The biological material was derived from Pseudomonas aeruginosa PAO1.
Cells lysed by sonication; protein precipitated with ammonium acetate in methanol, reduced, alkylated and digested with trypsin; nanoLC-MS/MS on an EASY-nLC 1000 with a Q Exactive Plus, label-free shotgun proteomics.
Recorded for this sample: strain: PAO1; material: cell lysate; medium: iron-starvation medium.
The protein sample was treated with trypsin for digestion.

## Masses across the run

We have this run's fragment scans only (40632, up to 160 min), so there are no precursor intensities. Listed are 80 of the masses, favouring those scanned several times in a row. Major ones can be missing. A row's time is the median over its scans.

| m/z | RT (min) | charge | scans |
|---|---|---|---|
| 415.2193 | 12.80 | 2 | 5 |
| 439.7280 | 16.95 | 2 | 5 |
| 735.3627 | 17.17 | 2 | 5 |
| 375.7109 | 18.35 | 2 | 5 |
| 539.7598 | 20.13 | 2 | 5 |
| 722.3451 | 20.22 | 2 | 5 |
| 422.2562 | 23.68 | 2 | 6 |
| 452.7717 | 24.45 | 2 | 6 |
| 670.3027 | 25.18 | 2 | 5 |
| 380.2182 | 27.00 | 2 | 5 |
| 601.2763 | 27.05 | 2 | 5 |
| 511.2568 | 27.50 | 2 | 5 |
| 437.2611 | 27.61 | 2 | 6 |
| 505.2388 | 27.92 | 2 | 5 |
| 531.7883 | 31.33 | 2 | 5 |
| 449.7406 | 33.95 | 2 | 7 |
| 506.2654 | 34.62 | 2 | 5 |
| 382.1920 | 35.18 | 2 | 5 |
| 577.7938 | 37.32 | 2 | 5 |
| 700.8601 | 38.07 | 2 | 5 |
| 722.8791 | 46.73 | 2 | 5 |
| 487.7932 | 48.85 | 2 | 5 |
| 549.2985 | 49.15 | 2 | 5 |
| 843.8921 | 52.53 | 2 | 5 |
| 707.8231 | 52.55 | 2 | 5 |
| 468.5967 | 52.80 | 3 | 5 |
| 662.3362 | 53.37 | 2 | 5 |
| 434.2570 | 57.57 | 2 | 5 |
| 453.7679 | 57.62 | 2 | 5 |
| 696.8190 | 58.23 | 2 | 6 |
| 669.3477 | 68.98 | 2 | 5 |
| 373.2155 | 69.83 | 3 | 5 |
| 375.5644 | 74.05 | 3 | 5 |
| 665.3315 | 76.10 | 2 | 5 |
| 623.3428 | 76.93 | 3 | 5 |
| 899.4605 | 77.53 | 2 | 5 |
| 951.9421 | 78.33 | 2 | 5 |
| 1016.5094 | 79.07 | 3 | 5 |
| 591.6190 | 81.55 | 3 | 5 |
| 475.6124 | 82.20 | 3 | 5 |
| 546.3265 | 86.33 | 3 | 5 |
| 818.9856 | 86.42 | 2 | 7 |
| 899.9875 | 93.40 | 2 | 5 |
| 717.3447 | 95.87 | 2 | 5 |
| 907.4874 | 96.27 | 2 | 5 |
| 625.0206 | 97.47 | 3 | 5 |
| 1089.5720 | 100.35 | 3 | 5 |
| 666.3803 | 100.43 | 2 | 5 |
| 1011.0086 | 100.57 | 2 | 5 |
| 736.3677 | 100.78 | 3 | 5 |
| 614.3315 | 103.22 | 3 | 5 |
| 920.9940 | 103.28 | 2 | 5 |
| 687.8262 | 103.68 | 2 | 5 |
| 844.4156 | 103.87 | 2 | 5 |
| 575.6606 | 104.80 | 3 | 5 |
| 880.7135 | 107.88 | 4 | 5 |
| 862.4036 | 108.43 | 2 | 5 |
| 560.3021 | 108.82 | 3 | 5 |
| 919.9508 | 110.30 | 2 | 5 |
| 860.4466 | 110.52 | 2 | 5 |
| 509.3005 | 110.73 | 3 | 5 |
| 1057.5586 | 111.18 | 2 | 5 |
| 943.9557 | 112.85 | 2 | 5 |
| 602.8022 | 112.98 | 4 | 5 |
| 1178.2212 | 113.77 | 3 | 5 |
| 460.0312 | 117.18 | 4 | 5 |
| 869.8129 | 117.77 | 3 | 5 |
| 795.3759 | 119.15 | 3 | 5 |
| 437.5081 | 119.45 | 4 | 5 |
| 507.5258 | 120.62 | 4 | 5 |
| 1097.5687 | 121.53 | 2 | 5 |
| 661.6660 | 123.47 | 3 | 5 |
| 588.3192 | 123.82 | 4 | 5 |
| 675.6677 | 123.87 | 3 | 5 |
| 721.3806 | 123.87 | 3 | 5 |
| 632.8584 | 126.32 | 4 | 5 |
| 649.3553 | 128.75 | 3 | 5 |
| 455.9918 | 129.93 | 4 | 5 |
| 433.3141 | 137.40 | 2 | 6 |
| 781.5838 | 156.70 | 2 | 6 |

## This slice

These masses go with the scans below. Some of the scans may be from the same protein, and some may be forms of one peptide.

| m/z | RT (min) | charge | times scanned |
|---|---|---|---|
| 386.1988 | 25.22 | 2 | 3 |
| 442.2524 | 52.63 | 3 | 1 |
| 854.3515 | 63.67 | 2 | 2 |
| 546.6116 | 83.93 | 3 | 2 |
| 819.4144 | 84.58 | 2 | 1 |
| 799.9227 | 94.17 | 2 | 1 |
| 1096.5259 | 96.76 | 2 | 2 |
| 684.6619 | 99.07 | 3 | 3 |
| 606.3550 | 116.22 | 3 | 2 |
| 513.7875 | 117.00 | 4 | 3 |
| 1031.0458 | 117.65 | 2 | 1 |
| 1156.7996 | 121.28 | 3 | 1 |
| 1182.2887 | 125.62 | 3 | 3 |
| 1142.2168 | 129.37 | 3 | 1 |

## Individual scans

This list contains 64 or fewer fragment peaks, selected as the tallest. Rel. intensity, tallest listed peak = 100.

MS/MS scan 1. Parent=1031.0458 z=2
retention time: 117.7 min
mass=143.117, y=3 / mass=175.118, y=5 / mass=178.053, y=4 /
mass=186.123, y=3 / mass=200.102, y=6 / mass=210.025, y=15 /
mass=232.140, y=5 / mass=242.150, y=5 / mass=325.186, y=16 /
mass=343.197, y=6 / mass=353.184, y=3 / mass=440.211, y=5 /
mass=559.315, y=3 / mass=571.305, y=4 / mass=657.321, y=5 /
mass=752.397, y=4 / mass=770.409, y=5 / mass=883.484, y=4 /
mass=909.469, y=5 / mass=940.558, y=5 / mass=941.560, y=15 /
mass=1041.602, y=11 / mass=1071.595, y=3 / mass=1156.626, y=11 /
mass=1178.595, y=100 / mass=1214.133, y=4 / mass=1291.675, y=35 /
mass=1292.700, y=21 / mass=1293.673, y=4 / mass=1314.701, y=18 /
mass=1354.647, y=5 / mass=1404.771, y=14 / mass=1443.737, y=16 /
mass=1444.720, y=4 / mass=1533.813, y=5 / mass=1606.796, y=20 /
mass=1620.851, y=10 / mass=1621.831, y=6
Annotated peaks: 175.118 [y1], 909.469 [y8], 1178.595 [y11], 1291.675 [y12], 1404.771 [y13], 1533.813 [y14], 1620.851 [y15], 200.102 [b2], 657.321 [b7], 770.409 [b8], 883.484 [b9], 353.184 [b4-NH3], 752.397 [b8-H2O], 242.150 [int(QL)]
Putative peptide: AQLGASEILPTAGC[+57.0215]AFISVR
P(correct): 90%
Source protein: Carbamoyl phosphate synthase large chain (carB, P38100)

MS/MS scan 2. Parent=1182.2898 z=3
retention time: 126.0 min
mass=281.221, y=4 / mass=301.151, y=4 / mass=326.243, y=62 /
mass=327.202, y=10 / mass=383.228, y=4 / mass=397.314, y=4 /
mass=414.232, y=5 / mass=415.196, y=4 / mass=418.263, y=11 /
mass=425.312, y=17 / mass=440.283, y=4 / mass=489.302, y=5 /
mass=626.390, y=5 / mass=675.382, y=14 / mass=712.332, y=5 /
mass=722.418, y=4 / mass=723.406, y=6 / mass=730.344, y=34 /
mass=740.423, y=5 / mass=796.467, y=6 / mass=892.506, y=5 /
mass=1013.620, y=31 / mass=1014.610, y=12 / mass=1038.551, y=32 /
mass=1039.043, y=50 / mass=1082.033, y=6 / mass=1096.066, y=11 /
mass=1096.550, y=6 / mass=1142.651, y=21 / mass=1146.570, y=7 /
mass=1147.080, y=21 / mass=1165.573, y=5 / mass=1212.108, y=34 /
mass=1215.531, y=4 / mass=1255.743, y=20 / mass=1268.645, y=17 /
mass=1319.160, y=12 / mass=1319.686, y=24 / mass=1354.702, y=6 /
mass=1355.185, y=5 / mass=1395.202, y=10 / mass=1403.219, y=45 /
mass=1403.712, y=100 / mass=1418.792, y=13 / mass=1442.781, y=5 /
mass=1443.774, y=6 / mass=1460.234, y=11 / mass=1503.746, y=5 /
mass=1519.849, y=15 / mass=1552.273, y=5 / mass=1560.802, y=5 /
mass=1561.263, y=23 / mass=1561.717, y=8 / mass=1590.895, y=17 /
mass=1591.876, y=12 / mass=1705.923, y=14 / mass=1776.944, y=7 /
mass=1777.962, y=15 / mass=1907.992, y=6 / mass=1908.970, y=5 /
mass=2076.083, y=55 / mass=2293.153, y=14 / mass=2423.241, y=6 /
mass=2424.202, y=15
Annotated peaks: 418.263 [y4], 489.302 [y5], 675.382 [y6], 1013.620 [y9], 1142.651 [y10], 1255.743 [y11], 1418.792 [y12], 1519.849 [y13], 1590.895 [y14], 1705.923 [y15], 1776.944 [y16], 1907.992 [y17], 2076.083 [y19], 1038.551 [y19²⁺], 1096.066 [y20²⁺], 1146.570 [y21²⁺], 2423.241 [y22], 1212.108 [y22²⁺], 1268.645 [y23²⁺], 1319.160 [y24²⁺], 1354.702 [y25²⁺], 1403.219 [y26²⁺], 1460.234 [y27²⁺], 1503.746 [y28²⁺], 1560.802 [y29²⁺], 326.243 [b3], 425.312 [b4], 626.390 [b6], 740.423 [b7], 1552.273 [y29-NH3²⁺], 722.418 [b7-H2O], 723.406 [b7-NH3], 397.314 [a4], 301.151 [int(VNS)], 327.202 [int(LVN)], 383.228 [int(PATI)], 414.232 [int(LVNS)], 415.196 [int(VNSN)], 1403.712 [y26²⁺ 13C]
Putative peptide: VILVNSNPATIMTDPAMADATYIEPIKWATVAK
P(correct): 99%
Source protein: Carbamoyl phosphate synthase large chain (carB, P38100)

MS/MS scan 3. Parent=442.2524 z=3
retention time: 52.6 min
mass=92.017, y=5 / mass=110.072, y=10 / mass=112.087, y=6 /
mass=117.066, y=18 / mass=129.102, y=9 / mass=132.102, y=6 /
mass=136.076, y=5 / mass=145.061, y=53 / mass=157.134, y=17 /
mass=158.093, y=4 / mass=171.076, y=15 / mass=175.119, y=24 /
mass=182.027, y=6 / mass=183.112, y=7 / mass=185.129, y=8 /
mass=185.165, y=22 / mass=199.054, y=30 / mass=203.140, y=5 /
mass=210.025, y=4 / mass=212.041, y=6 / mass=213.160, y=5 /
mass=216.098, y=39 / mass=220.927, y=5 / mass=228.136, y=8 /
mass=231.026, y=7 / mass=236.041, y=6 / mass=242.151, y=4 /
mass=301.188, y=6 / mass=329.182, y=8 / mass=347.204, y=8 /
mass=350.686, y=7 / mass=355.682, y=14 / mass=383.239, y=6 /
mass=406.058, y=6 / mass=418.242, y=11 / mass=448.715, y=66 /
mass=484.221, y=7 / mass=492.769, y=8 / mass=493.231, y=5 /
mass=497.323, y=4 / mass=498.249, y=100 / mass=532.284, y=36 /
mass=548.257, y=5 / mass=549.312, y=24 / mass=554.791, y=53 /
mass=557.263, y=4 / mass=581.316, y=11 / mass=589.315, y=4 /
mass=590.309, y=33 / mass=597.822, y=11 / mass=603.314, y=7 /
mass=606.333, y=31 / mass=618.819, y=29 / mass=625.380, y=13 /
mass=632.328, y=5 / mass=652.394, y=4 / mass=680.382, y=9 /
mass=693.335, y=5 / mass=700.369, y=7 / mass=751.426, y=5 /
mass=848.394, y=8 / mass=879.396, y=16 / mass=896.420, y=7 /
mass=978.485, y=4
Annotated peaks: 175.119 [y1], 347.204 [y3], 418.242 [y4], 532.284 [y5], 603.314 [y6], 700.369 [y7], 350.686 [y7²⁺], 492.769 [y9²⁺], 549.312 [y10²⁺], 606.333 [y11²⁺], 228.136 [b2], 497.323 [b4], 625.380 [b5], 158.093 [y1-NH3], 597.822 [y11-NH3²⁺], 112.087 [immonium R-NH3]
Putative peptide: LNLRQPANATAR
P(correct): 99%
Source protein: Carbamoyl phosphate synthase large chain (carB, P38100)

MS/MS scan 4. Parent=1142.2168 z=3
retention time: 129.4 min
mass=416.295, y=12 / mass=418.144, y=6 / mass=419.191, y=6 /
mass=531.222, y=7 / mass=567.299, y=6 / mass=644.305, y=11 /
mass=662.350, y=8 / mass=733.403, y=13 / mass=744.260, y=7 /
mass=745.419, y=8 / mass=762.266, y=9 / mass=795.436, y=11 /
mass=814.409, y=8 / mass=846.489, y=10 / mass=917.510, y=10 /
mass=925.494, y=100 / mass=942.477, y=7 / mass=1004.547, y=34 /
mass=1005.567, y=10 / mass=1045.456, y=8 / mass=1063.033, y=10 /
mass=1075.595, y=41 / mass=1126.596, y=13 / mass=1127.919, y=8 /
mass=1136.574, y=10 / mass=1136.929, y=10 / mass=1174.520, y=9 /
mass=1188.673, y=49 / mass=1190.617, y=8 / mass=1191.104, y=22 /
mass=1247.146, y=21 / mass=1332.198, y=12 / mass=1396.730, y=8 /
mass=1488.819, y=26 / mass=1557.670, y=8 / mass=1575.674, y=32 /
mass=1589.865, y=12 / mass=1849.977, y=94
Annotated peaks: 416.295 [y3], 733.403 [y6], 846.489 [y7], 917.510 [y8], 1004.547 [y9], 1075.595 [y10], 1188.673 [y11], 1488.819 [y15], 1589.865 [y16], 795.436 [y16²⁺], 1849.977 [y18], 925.494 [y18²⁺], 1190.617 [y23²⁺], 1247.146 [y24²⁺], 1332.198 [y26²⁺], 762.266 [b8], 1045.456 [b11], 1174.520 [b12], 1575.674 [b16], 744.260 [b8-H2O], 1557.670 [b16-H2O], 419.191 [int(PYTG)]
Putative peptide: GGEDGSMQGLLEC[+57.0215]AGIPYTGSGVLASALAMDKLR
P(correct): 90%
Source protein: D-alanine--D-alanine ligase B (ddlB, Q9LCT6)

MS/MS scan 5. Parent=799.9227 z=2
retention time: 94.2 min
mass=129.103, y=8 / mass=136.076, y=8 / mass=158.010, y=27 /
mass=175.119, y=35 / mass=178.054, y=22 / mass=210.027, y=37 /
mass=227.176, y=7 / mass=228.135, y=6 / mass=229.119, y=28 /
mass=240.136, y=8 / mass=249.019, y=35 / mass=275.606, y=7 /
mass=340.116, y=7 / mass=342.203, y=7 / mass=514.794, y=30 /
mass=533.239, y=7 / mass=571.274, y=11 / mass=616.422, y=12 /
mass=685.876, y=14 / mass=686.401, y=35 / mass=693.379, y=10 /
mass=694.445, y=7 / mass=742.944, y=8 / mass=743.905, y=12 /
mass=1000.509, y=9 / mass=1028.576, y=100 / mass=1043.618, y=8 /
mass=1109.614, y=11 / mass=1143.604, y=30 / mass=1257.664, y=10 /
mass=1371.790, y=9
Annotated peaks: 175.119 [y1], 616.422 [y5], 1028.576 [y9], 514.794 [y9²⁺], 1143.604 [y10], 685.876 [y12²⁺], 229.119 [b2], 342.203 [b3], 571.274 [b5], 227.176 [int(IL)], 228.135 [int(LN)]
Putative peptide: LDLNDPEADSILKR
P(correct): 90%
Source protein: Carbamoyl phosphate synthase large chain (carB, P38100)

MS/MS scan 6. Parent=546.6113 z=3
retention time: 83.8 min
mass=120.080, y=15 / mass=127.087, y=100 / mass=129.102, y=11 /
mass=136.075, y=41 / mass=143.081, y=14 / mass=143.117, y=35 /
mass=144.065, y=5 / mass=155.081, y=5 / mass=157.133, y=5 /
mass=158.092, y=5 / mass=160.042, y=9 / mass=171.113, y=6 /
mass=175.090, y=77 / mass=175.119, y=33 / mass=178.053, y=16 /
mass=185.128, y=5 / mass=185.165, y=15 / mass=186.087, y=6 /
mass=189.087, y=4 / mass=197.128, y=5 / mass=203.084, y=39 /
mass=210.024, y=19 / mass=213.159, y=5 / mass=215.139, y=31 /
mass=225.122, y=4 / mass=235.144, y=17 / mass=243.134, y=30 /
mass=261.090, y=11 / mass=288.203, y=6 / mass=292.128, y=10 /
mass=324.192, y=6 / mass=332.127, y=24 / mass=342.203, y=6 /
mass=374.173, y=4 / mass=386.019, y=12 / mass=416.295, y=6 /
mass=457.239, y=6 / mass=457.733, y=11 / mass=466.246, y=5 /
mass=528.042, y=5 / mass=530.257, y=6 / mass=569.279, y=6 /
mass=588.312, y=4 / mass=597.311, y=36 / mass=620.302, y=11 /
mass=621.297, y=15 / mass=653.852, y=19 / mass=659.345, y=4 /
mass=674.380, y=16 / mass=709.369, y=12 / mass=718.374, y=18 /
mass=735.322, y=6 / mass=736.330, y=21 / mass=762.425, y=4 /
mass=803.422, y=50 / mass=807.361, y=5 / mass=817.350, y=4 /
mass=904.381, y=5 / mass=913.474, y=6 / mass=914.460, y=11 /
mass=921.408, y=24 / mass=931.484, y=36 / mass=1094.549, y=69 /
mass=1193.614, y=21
Annotated peaks: 175.119 [y1], 416.295 [y3], 674.380 [y5], 803.422 [y6], 931.484 [y7], 466.246 [y7²⁺], 1094.549 [y8], 1193.614 [y9], 597.311 [y9²⁺], 653.852 [y10²⁺], 718.374 [y11²⁺], 203.084 [b2], 332.127 [b3], 158.092 [y1-NH3], 913.474 [y7-H2O], 914.460 [y7-NH3], 457.239 [y7-H2O²⁺], 457.733 [y7-NH3²⁺], 588.312 [y9-H2O²⁺], 709.369 [y11-H2O²⁺], 175.090 [a2], 185.165 [int(IV-CO)], 213.159 [int(IV)], 215.139 [int(EI-CO)], 225.122 [int(EI-H2O)], 243.134 [int(EI)], 261.090 [int(ME)], 292.128 [int(YQ)], 324.192 [int(EIV-H2O)], 342.203 [int(EIV)], 374.173 [int(MEI)], 136.075 [immonium Y]
Putative peptide: AMEIVYQEEELKR
P(correct): 99%
Source protein: Carbamoyl phosphate synthase large chain (carB, P38100)

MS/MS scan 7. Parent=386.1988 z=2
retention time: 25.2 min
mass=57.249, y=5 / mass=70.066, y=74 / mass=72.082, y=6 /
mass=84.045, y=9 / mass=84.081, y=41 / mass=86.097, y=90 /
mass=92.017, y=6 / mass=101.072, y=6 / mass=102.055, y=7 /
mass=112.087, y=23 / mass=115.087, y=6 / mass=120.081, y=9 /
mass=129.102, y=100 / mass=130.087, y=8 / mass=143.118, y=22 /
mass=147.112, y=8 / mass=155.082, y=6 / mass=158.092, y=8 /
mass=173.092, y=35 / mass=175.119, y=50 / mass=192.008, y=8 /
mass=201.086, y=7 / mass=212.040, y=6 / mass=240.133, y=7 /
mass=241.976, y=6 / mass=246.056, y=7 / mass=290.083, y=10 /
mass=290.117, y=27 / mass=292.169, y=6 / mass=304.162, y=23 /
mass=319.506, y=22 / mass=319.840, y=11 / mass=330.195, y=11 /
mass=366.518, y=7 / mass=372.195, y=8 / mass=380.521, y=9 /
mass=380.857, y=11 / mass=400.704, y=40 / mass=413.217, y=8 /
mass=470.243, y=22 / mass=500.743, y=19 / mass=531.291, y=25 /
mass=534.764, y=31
Annotated peaks: no assignments
Putative peptide: none found

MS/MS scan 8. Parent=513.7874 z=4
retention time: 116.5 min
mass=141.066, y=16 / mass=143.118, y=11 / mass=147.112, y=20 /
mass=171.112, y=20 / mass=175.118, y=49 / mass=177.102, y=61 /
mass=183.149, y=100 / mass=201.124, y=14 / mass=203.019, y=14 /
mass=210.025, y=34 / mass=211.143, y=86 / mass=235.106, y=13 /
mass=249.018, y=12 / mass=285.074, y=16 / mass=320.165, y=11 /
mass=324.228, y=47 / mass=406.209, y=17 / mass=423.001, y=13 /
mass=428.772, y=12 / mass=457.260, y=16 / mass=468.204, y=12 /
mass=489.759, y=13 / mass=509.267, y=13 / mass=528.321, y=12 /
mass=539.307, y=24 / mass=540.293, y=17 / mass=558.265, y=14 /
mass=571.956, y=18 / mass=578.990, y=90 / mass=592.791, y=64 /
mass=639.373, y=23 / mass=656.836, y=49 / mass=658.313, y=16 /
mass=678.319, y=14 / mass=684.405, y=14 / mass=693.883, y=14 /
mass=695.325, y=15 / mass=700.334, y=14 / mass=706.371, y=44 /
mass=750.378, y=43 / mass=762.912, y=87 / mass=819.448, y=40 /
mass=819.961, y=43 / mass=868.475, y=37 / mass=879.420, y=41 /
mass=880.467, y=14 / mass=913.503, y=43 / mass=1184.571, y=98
Annotated peaks: 147.112 [y1], 406.209 [y4], 750.378 [y8], 879.420 [y9], 1184.571 [y12], 592.791 [y12²⁺], 656.836 [y13²⁺], 706.371 [y14²⁺], 762.912 [y15²⁺], 819.448 [y16²⁺], 578.990 [y17³⁺], 171.112 [b2], 528.321 [b5], 201.124 [y2-NH3], 143.118 [a2], 183.149 [int(PL-CO)], 211.143 [int(PL)], 324.228 [int(PLI)]
Putative peptide: LGFPLIVKPAHEGSSIGMAK
P(correct): 99%
Source protein: D-alanine--D-alanine ligase B (ddlB, Q9LCT6)

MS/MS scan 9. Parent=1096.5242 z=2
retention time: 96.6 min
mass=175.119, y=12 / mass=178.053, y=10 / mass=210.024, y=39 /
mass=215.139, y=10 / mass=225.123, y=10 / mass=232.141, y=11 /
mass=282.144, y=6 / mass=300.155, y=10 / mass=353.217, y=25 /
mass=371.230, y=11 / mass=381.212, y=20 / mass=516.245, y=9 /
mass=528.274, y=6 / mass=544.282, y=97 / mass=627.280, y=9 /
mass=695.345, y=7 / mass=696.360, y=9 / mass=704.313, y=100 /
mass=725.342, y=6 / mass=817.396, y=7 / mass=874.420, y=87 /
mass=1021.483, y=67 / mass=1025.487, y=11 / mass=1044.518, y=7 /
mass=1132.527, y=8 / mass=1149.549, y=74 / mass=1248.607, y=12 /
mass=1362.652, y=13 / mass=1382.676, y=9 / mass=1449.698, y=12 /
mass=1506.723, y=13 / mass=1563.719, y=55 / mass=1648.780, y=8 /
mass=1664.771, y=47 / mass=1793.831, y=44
Annotated peaks: 175.119 [y1], 232.141 [y2], 544.282 [y5], 704.313 [y6], 817.396 [y7], 874.420 [y8], 1021.483 [y9], 1149.549 [y10], 1248.607 [y11], 1362.652 [y12], 1449.698 [y13], 725.342 [y13²⁺], 1506.723 [y14], 1563.719 [y15], 1664.771 [y16], 1793.831 [y17], 300.155 [b3], 528.274 [b5], 1648.780 [b16], 1132.527 [y10-NH3], 225.123 [b2-H2O], 282.144 [b3-H2O], 381.212 [b4-H2O], 1025.487 [b11-H2O], 215.139 [a2]
Putative peptide: EIGVETGGSNVQFGIC[+57.0215]PNTGR
P(correct): 99%
Source protein: Carbamoyl phosphate synthase large chain (carB, P38100)

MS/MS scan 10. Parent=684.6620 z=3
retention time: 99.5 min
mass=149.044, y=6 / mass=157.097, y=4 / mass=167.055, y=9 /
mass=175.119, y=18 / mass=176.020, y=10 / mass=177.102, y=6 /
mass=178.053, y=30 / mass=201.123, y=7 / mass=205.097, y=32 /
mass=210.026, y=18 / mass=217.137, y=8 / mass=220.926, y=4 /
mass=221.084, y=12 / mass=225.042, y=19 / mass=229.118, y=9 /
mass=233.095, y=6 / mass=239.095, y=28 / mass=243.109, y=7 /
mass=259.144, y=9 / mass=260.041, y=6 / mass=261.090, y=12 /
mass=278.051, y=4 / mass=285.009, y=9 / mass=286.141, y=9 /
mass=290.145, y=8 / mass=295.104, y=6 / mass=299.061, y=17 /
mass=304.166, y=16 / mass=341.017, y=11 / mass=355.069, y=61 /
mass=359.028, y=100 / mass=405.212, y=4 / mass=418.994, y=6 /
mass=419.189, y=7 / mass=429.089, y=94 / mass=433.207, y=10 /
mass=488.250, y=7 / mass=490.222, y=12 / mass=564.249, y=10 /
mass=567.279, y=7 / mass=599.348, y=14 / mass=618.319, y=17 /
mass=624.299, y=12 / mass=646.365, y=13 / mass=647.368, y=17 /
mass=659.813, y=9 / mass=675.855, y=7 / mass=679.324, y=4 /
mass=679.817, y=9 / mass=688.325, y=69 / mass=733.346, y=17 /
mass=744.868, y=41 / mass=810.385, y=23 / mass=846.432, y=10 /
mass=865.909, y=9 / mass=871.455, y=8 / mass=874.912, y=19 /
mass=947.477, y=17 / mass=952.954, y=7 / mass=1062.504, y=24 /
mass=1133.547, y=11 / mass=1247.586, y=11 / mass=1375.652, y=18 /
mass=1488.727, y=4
Annotated peaks: 175.119 [y1], 290.145 [y2], 419.189 [y3], 490.222 [y4], 618.319 [y5], 733.346 [y6], 846.432 [y7], 947.477 [y8], 1062.504 [y9], 1133.547 [y10], 567.279 [y10²⁺], 1247.586 [y11], 624.299 [y11²⁺], 659.813 [y12²⁺], 1375.652 [y13], 688.325 [y13²⁺], 1488.727 [y14], 744.868 [y14²⁺], 810.385 [y15²⁺], 874.912 [y16²⁺], 952.954 [y18²⁺], 205.097 [b2], 304.166 [b3], 433.207 [b4], 564.249 [b5], 679.324 [y13-H2O²⁺], 679.817 [y13-NH3²⁺], 865.909 [y16-H2O²⁺], 177.102 [a2], 405.212 [a4], 157.097 [int(GV)], 201.123 [int(VE-CO)], 229.118 [int(VE)], 233.095 [int(EM-CO)], 243.109 [int(GAN)], 261.090 [int(EM)], 286.141 [int(GVE)]
Putative peptide: FGVEMIGANADTIDKAEDR
P(correct): 99%
Source protein: Carbamoyl phosphate synthase large chain (carB, P38100)

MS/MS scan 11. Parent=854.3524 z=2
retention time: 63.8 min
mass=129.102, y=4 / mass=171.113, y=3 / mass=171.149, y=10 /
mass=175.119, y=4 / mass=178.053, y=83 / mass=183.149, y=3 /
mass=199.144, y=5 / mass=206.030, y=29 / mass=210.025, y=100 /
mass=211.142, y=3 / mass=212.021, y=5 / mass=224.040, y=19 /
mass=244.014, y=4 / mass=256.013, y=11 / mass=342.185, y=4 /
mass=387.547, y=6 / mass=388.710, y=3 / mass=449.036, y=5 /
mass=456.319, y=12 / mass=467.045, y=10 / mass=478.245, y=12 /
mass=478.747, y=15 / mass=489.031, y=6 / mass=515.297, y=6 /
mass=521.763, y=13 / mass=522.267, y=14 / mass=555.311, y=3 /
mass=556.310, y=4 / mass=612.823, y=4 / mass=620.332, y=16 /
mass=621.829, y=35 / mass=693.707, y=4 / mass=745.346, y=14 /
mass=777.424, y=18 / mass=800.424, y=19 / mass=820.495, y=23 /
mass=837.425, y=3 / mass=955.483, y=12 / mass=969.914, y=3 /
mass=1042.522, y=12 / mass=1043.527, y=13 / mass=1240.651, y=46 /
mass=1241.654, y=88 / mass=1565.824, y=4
Annotated peaks: no assignments
Putative peptide: no reliable match

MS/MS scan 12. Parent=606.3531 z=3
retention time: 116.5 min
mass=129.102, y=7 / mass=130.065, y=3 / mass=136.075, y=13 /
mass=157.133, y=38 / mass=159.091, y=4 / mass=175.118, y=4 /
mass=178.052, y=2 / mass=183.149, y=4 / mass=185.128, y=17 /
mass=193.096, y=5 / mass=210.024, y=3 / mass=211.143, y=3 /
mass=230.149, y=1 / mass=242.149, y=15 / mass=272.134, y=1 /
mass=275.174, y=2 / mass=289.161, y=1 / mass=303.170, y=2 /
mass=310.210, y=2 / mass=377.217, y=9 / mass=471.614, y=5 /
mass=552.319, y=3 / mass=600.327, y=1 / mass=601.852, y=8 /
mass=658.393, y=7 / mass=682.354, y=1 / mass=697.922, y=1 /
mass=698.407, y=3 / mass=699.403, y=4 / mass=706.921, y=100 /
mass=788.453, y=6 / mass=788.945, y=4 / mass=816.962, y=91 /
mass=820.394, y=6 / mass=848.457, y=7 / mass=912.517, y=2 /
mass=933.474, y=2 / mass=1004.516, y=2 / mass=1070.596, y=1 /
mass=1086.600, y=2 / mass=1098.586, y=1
Annotated peaks: 175.118 [y1], 289.161 [y3], 848.457 [y8], 552.319 [y10²⁺], 601.852 [y11²⁺], 658.393 [y12²⁺], 706.921 [y13²⁺], 788.453 [y14²⁺], 816.962 [y15²⁺], 185.128 [b2], 242.149 [b3], 272.134 [y3-NH3], 1086.600 [y10-NH3], 698.407 [y13-NH3²⁺], 699.403 [b13-H2O²⁺], 157.133 [a2], 183.149 [int(PL-CO)], 211.143 [int(PL)], 310.210 [int(PLV)], 136.075 [immonium Y]
Putative peptide: AIGYPLVVRPSYVLGGR
P(correct): 99%
Source protein: Carbamoyl phosphate synthase large chain (carB, P38100)

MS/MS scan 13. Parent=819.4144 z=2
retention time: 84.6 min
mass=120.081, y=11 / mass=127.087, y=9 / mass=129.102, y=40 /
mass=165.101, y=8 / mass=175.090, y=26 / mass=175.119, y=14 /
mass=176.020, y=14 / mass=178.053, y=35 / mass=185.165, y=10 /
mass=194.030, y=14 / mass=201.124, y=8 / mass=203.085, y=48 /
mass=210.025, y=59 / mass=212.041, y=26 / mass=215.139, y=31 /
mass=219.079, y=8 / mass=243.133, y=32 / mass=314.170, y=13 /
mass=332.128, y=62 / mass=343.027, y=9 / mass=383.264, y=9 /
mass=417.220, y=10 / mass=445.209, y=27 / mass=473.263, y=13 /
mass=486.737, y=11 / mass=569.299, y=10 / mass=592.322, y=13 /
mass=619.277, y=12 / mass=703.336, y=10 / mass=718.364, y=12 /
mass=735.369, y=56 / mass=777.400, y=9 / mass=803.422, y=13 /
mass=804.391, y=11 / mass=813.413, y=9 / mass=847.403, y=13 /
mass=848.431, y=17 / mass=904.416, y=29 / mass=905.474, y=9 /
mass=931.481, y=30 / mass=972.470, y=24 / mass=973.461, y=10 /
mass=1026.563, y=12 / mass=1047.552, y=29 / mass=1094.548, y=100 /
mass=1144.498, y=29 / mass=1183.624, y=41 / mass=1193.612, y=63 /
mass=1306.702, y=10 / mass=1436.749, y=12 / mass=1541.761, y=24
Same neutral mass as scan 6, at another charge. Recurring here: scan 6's b2, b3, y1, y6, y7, y8, y9 and y11²⁺.
Annotated peaks: 175.119 [y1], 803.422 [y6], 931.481 [y7], 1094.548 [y8], 1193.612 [y9], 1306.702 [y10], 718.364 [y11²⁺], 203.085 [b2], 332.128 [b3], 445.209 [b4], 175.090 [a2]
Putative peptide: AMEIVYQEEELKR
P(correct): 99%
Source protein: Carbamoyl phosphate synthase large chain (carB, P38100)

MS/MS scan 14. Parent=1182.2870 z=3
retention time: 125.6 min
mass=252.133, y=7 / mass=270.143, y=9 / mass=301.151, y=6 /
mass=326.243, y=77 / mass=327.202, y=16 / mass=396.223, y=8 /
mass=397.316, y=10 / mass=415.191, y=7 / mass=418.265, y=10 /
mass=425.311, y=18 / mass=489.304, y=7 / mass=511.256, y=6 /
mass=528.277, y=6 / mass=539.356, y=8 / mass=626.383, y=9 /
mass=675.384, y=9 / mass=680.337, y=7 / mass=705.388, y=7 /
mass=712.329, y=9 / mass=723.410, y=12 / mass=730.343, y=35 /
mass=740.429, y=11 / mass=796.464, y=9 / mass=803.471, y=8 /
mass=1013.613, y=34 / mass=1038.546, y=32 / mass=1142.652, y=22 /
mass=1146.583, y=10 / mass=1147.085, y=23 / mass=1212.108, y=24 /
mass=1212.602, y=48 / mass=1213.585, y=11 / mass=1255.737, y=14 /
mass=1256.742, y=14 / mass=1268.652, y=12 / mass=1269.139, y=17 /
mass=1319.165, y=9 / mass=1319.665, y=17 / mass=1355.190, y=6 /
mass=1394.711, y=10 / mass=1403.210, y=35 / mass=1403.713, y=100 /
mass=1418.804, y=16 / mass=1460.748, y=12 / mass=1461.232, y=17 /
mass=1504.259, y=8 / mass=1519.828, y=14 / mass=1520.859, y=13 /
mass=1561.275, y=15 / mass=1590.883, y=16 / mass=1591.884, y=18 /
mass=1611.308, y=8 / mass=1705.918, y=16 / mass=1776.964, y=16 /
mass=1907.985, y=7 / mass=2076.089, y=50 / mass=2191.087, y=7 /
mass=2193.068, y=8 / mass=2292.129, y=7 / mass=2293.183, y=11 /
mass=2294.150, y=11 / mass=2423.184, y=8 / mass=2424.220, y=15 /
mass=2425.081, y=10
Same precursor as scan 2 and at about the same time. Recurring here: scan 2's y17, y19, y19²⁺, y21²⁺, y22²⁺, y23²⁺, y24²⁺ and y26²⁺.
Annotated peaks: 418.265 [y4], 489.304 [y5], 675.384 [y6], 803.471 [y7], 1013.613 [y9], 1142.652 [y10], 1255.737 [y11], 1418.804 [y12], 1519.828 [y13], 1590.883 [y14], 1705.918 [y15], 1776.964 [y16], 1907.985 [y17], 2076.089 [y19], 1038.546 [y19²⁺], 2191.087 [y20], 2292.129 [y21], 1146.583 [y21²⁺], 2423.184 [y22], 1212.108 [y22²⁺], 1268.652 [y23²⁺], 1319.165 [y24²⁺], 1403.210 [y26²⁺], 326.243 [b3], 425.311 [b4], 539.356 [b5], 626.383 [b6], 740.429 [b7], 1394.711 [y26-NH3²⁺], 723.410 [b7-NH3], 397.316 [a4], 252.133 [int(PAT-H2O)], 270.143 [int(PAT)], 301.151 [int(VNS)], 327.202 [int(LVN)], 415.191 [int(VNSN)], 1147.085 [y21²⁺ 13C], 1212.602 [y22²⁺ 13C], 1256.742 [y11 13C], 1319.665 [y24²⁺ 13C], 1403.713 [y26²⁺ 13C], 1591.884 [y14 13C]
Putative peptide: VILVNSNPATIMTDPAMADATYIEPIKWATVAK
P(correct): 99%
Source protein: Carbamoyl phosphate synthase large chain (carB, P38100)

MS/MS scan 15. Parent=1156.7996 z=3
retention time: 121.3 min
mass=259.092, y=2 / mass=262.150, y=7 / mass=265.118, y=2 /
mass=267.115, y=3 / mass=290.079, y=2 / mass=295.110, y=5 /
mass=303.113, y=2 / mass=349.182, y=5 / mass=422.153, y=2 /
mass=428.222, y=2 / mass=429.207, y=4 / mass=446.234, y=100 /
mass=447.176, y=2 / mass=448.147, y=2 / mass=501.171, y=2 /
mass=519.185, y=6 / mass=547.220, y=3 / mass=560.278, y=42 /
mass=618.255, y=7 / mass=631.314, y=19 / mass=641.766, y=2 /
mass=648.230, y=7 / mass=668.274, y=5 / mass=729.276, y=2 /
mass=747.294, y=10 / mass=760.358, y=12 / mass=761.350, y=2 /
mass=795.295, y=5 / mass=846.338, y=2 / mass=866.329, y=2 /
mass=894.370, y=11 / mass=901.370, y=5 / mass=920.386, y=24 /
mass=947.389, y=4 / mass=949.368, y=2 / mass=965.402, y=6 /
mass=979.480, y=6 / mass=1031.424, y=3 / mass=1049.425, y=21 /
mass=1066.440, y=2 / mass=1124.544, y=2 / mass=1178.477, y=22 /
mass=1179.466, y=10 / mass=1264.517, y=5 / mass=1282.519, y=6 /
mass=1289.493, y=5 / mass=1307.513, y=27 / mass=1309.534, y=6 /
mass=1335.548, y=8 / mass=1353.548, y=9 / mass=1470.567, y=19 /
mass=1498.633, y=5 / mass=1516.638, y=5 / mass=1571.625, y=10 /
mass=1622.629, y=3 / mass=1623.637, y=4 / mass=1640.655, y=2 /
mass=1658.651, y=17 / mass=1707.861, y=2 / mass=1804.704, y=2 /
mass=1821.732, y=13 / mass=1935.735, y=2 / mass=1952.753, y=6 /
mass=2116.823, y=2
Annotated peaks: 262.150 [y2], 349.182 [y3], 446.234 [y4], 560.278 [y5], 631.314 [y6], 760.358 [y7], 920.386 [y8], 1049.425 [y9], 1178.477 [y10], 1307.513 [y11], 1470.567 [y12], 1571.625 [y13], 1658.651 [y14], 1821.732 [y15], 1952.753 [y16], 547.220 [b5], 618.255 [b6], 747.294 [b7], 894.370 [b8], 965.402 [b9], 1066.440 [b10], 1282.519 [b12], 1353.548 [b13], 1516.638 [b14], 428.222 [y4-H2O], 429.207 [y4-NH3], 1031.424 [y9-H2O], 1289.493 [y11-H2O], 1640.655 [y14-H2O], 1804.704 [y15-NH3], 1935.735 [y16-NH3], 729.276 [b7-H2O], 947.389 [b9-H2O], 1264.517 [b12-H2O], 1335.548 [b13-H2O], 1498.633 [b14-H2O], 259.092 [int(EE)], 265.118 [int(TY)], 267.115 [int(YM-CO)], 290.079 [int(EC[+57.0215])], 295.110 [int(YM)], 303.113 [int(C[+57.0215]AA)], 422.153 [int(YEE)], 448.147 [int(DTC[+57.0215]A)]
Putative peptide: VDTC[+57.0215]AAEFATDTAYMYSTYEEEC[+57.0215]EANPSSR
P(correct): 99%
Source protein: Carbamoyl phosphate synthase large chain (carB, P38100)

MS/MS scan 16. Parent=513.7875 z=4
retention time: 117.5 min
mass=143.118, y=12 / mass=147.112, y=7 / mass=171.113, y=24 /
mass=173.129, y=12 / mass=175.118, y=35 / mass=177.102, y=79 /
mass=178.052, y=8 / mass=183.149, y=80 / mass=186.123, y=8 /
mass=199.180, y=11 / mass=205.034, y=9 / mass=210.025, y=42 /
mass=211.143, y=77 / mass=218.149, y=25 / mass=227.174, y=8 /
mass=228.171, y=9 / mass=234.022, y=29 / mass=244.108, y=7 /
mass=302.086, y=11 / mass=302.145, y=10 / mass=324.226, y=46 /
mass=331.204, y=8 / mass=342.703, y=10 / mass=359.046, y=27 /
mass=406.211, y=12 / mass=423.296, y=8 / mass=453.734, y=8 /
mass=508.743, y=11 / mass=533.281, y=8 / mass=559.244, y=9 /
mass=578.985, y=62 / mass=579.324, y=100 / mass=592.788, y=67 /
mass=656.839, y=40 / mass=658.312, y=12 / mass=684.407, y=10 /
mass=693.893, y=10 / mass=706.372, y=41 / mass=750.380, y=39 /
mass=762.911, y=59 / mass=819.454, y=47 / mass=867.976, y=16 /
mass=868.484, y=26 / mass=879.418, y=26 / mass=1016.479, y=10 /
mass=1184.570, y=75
Same precursor as scan 8. Recurring here: that scan's y9, y12, y12²⁺, y13²⁺, y14²⁺, y15²⁺, y16²⁺ and y17³⁺.
Annotated peaks: 147.112 [y1], 218.149 [y2], 406.211 [y4], 750.380 [y8], 879.418 [y9], 1016.479 [y10], 508.743 [y10²⁺], 1184.570 [y12], 592.788 [y12²⁺], 656.839 [y13²⁺], 706.372 [y14²⁺], 762.911 [y15²⁺], 819.454 [y16²⁺], 867.976 [y17²⁺], 578.985 [y17³⁺], 171.113 [b2], 143.118 [a2], 183.149 [int(PL-CO)], 199.180 [int(LI-CO)], 211.143 [int(PL)], 227.174 [int(LI)], 228.171 [int(VK)], 324.226 [int(PLI)], 423.296 [int(PLIV)], 579.324 [y17³⁺ 13C], 868.484 [y17²⁺ 13C]
Putative peptide: LGFPLIVKPAHEGSSIGMAK
P(correct): 99%
Source protein: D-alanine--D-alanine ligase B (ddlB, Q9LCT6)

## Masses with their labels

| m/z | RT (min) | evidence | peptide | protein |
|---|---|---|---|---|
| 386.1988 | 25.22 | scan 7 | not assigned | - |
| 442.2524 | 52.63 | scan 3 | LNLRQPANATAR | carB |
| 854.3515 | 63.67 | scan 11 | not assigned | - |
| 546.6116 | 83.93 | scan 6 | AMEIVYQEEELKR | carB |
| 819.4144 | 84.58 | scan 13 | AMEIVYQEEELKR | carB |
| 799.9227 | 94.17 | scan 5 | LDLNDPEADSILKR | carB |
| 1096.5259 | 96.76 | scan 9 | EIGVETGGSNVQFGIC[+57.0215]PNTGR | carB |
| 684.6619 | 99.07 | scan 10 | FGVEMIGANADTIDKAEDR | carB |
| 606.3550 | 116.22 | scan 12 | AIGYPLVVRPSYVLGGR | carB |
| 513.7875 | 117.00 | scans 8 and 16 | LGFPLIVKPAHEGSSIGMAK | ddlB |
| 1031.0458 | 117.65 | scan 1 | AQLGASEILPTAGC[+57.0215]AFISVR | carB |
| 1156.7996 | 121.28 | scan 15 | VDTC[+57.0215]AAEFATDTAYMYSTYEEEC[+57.0215]EANPSSR | carB |
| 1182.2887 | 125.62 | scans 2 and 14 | VILVNSNPATIMTDPAMADATYIEPIKWATVAK | carB |
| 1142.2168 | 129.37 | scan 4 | GGEDGSMQGLLEC[+57.0215]AGIPYTGSGVLASALAMDKLR | ddlB |

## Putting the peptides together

- Scans 1, 2, 3, 5, 6, 9, 10, 12, 13, 14 and 15: 9 peptides of Carbamoyl phosphate synthase large chain (carB, P38100). These scans cover residues 44-76, 111-129, 274-294, 413-426, 529-558, 684-695, 706-735 and 930-949 of its 1073 residues.
- Scans 4, 8 and 16: 2 peptides of D-alanine--D-alanine ligase B (ddlB, Q9LCT6). These scans cover residues 82-115 and 146-165 of its 319 residues.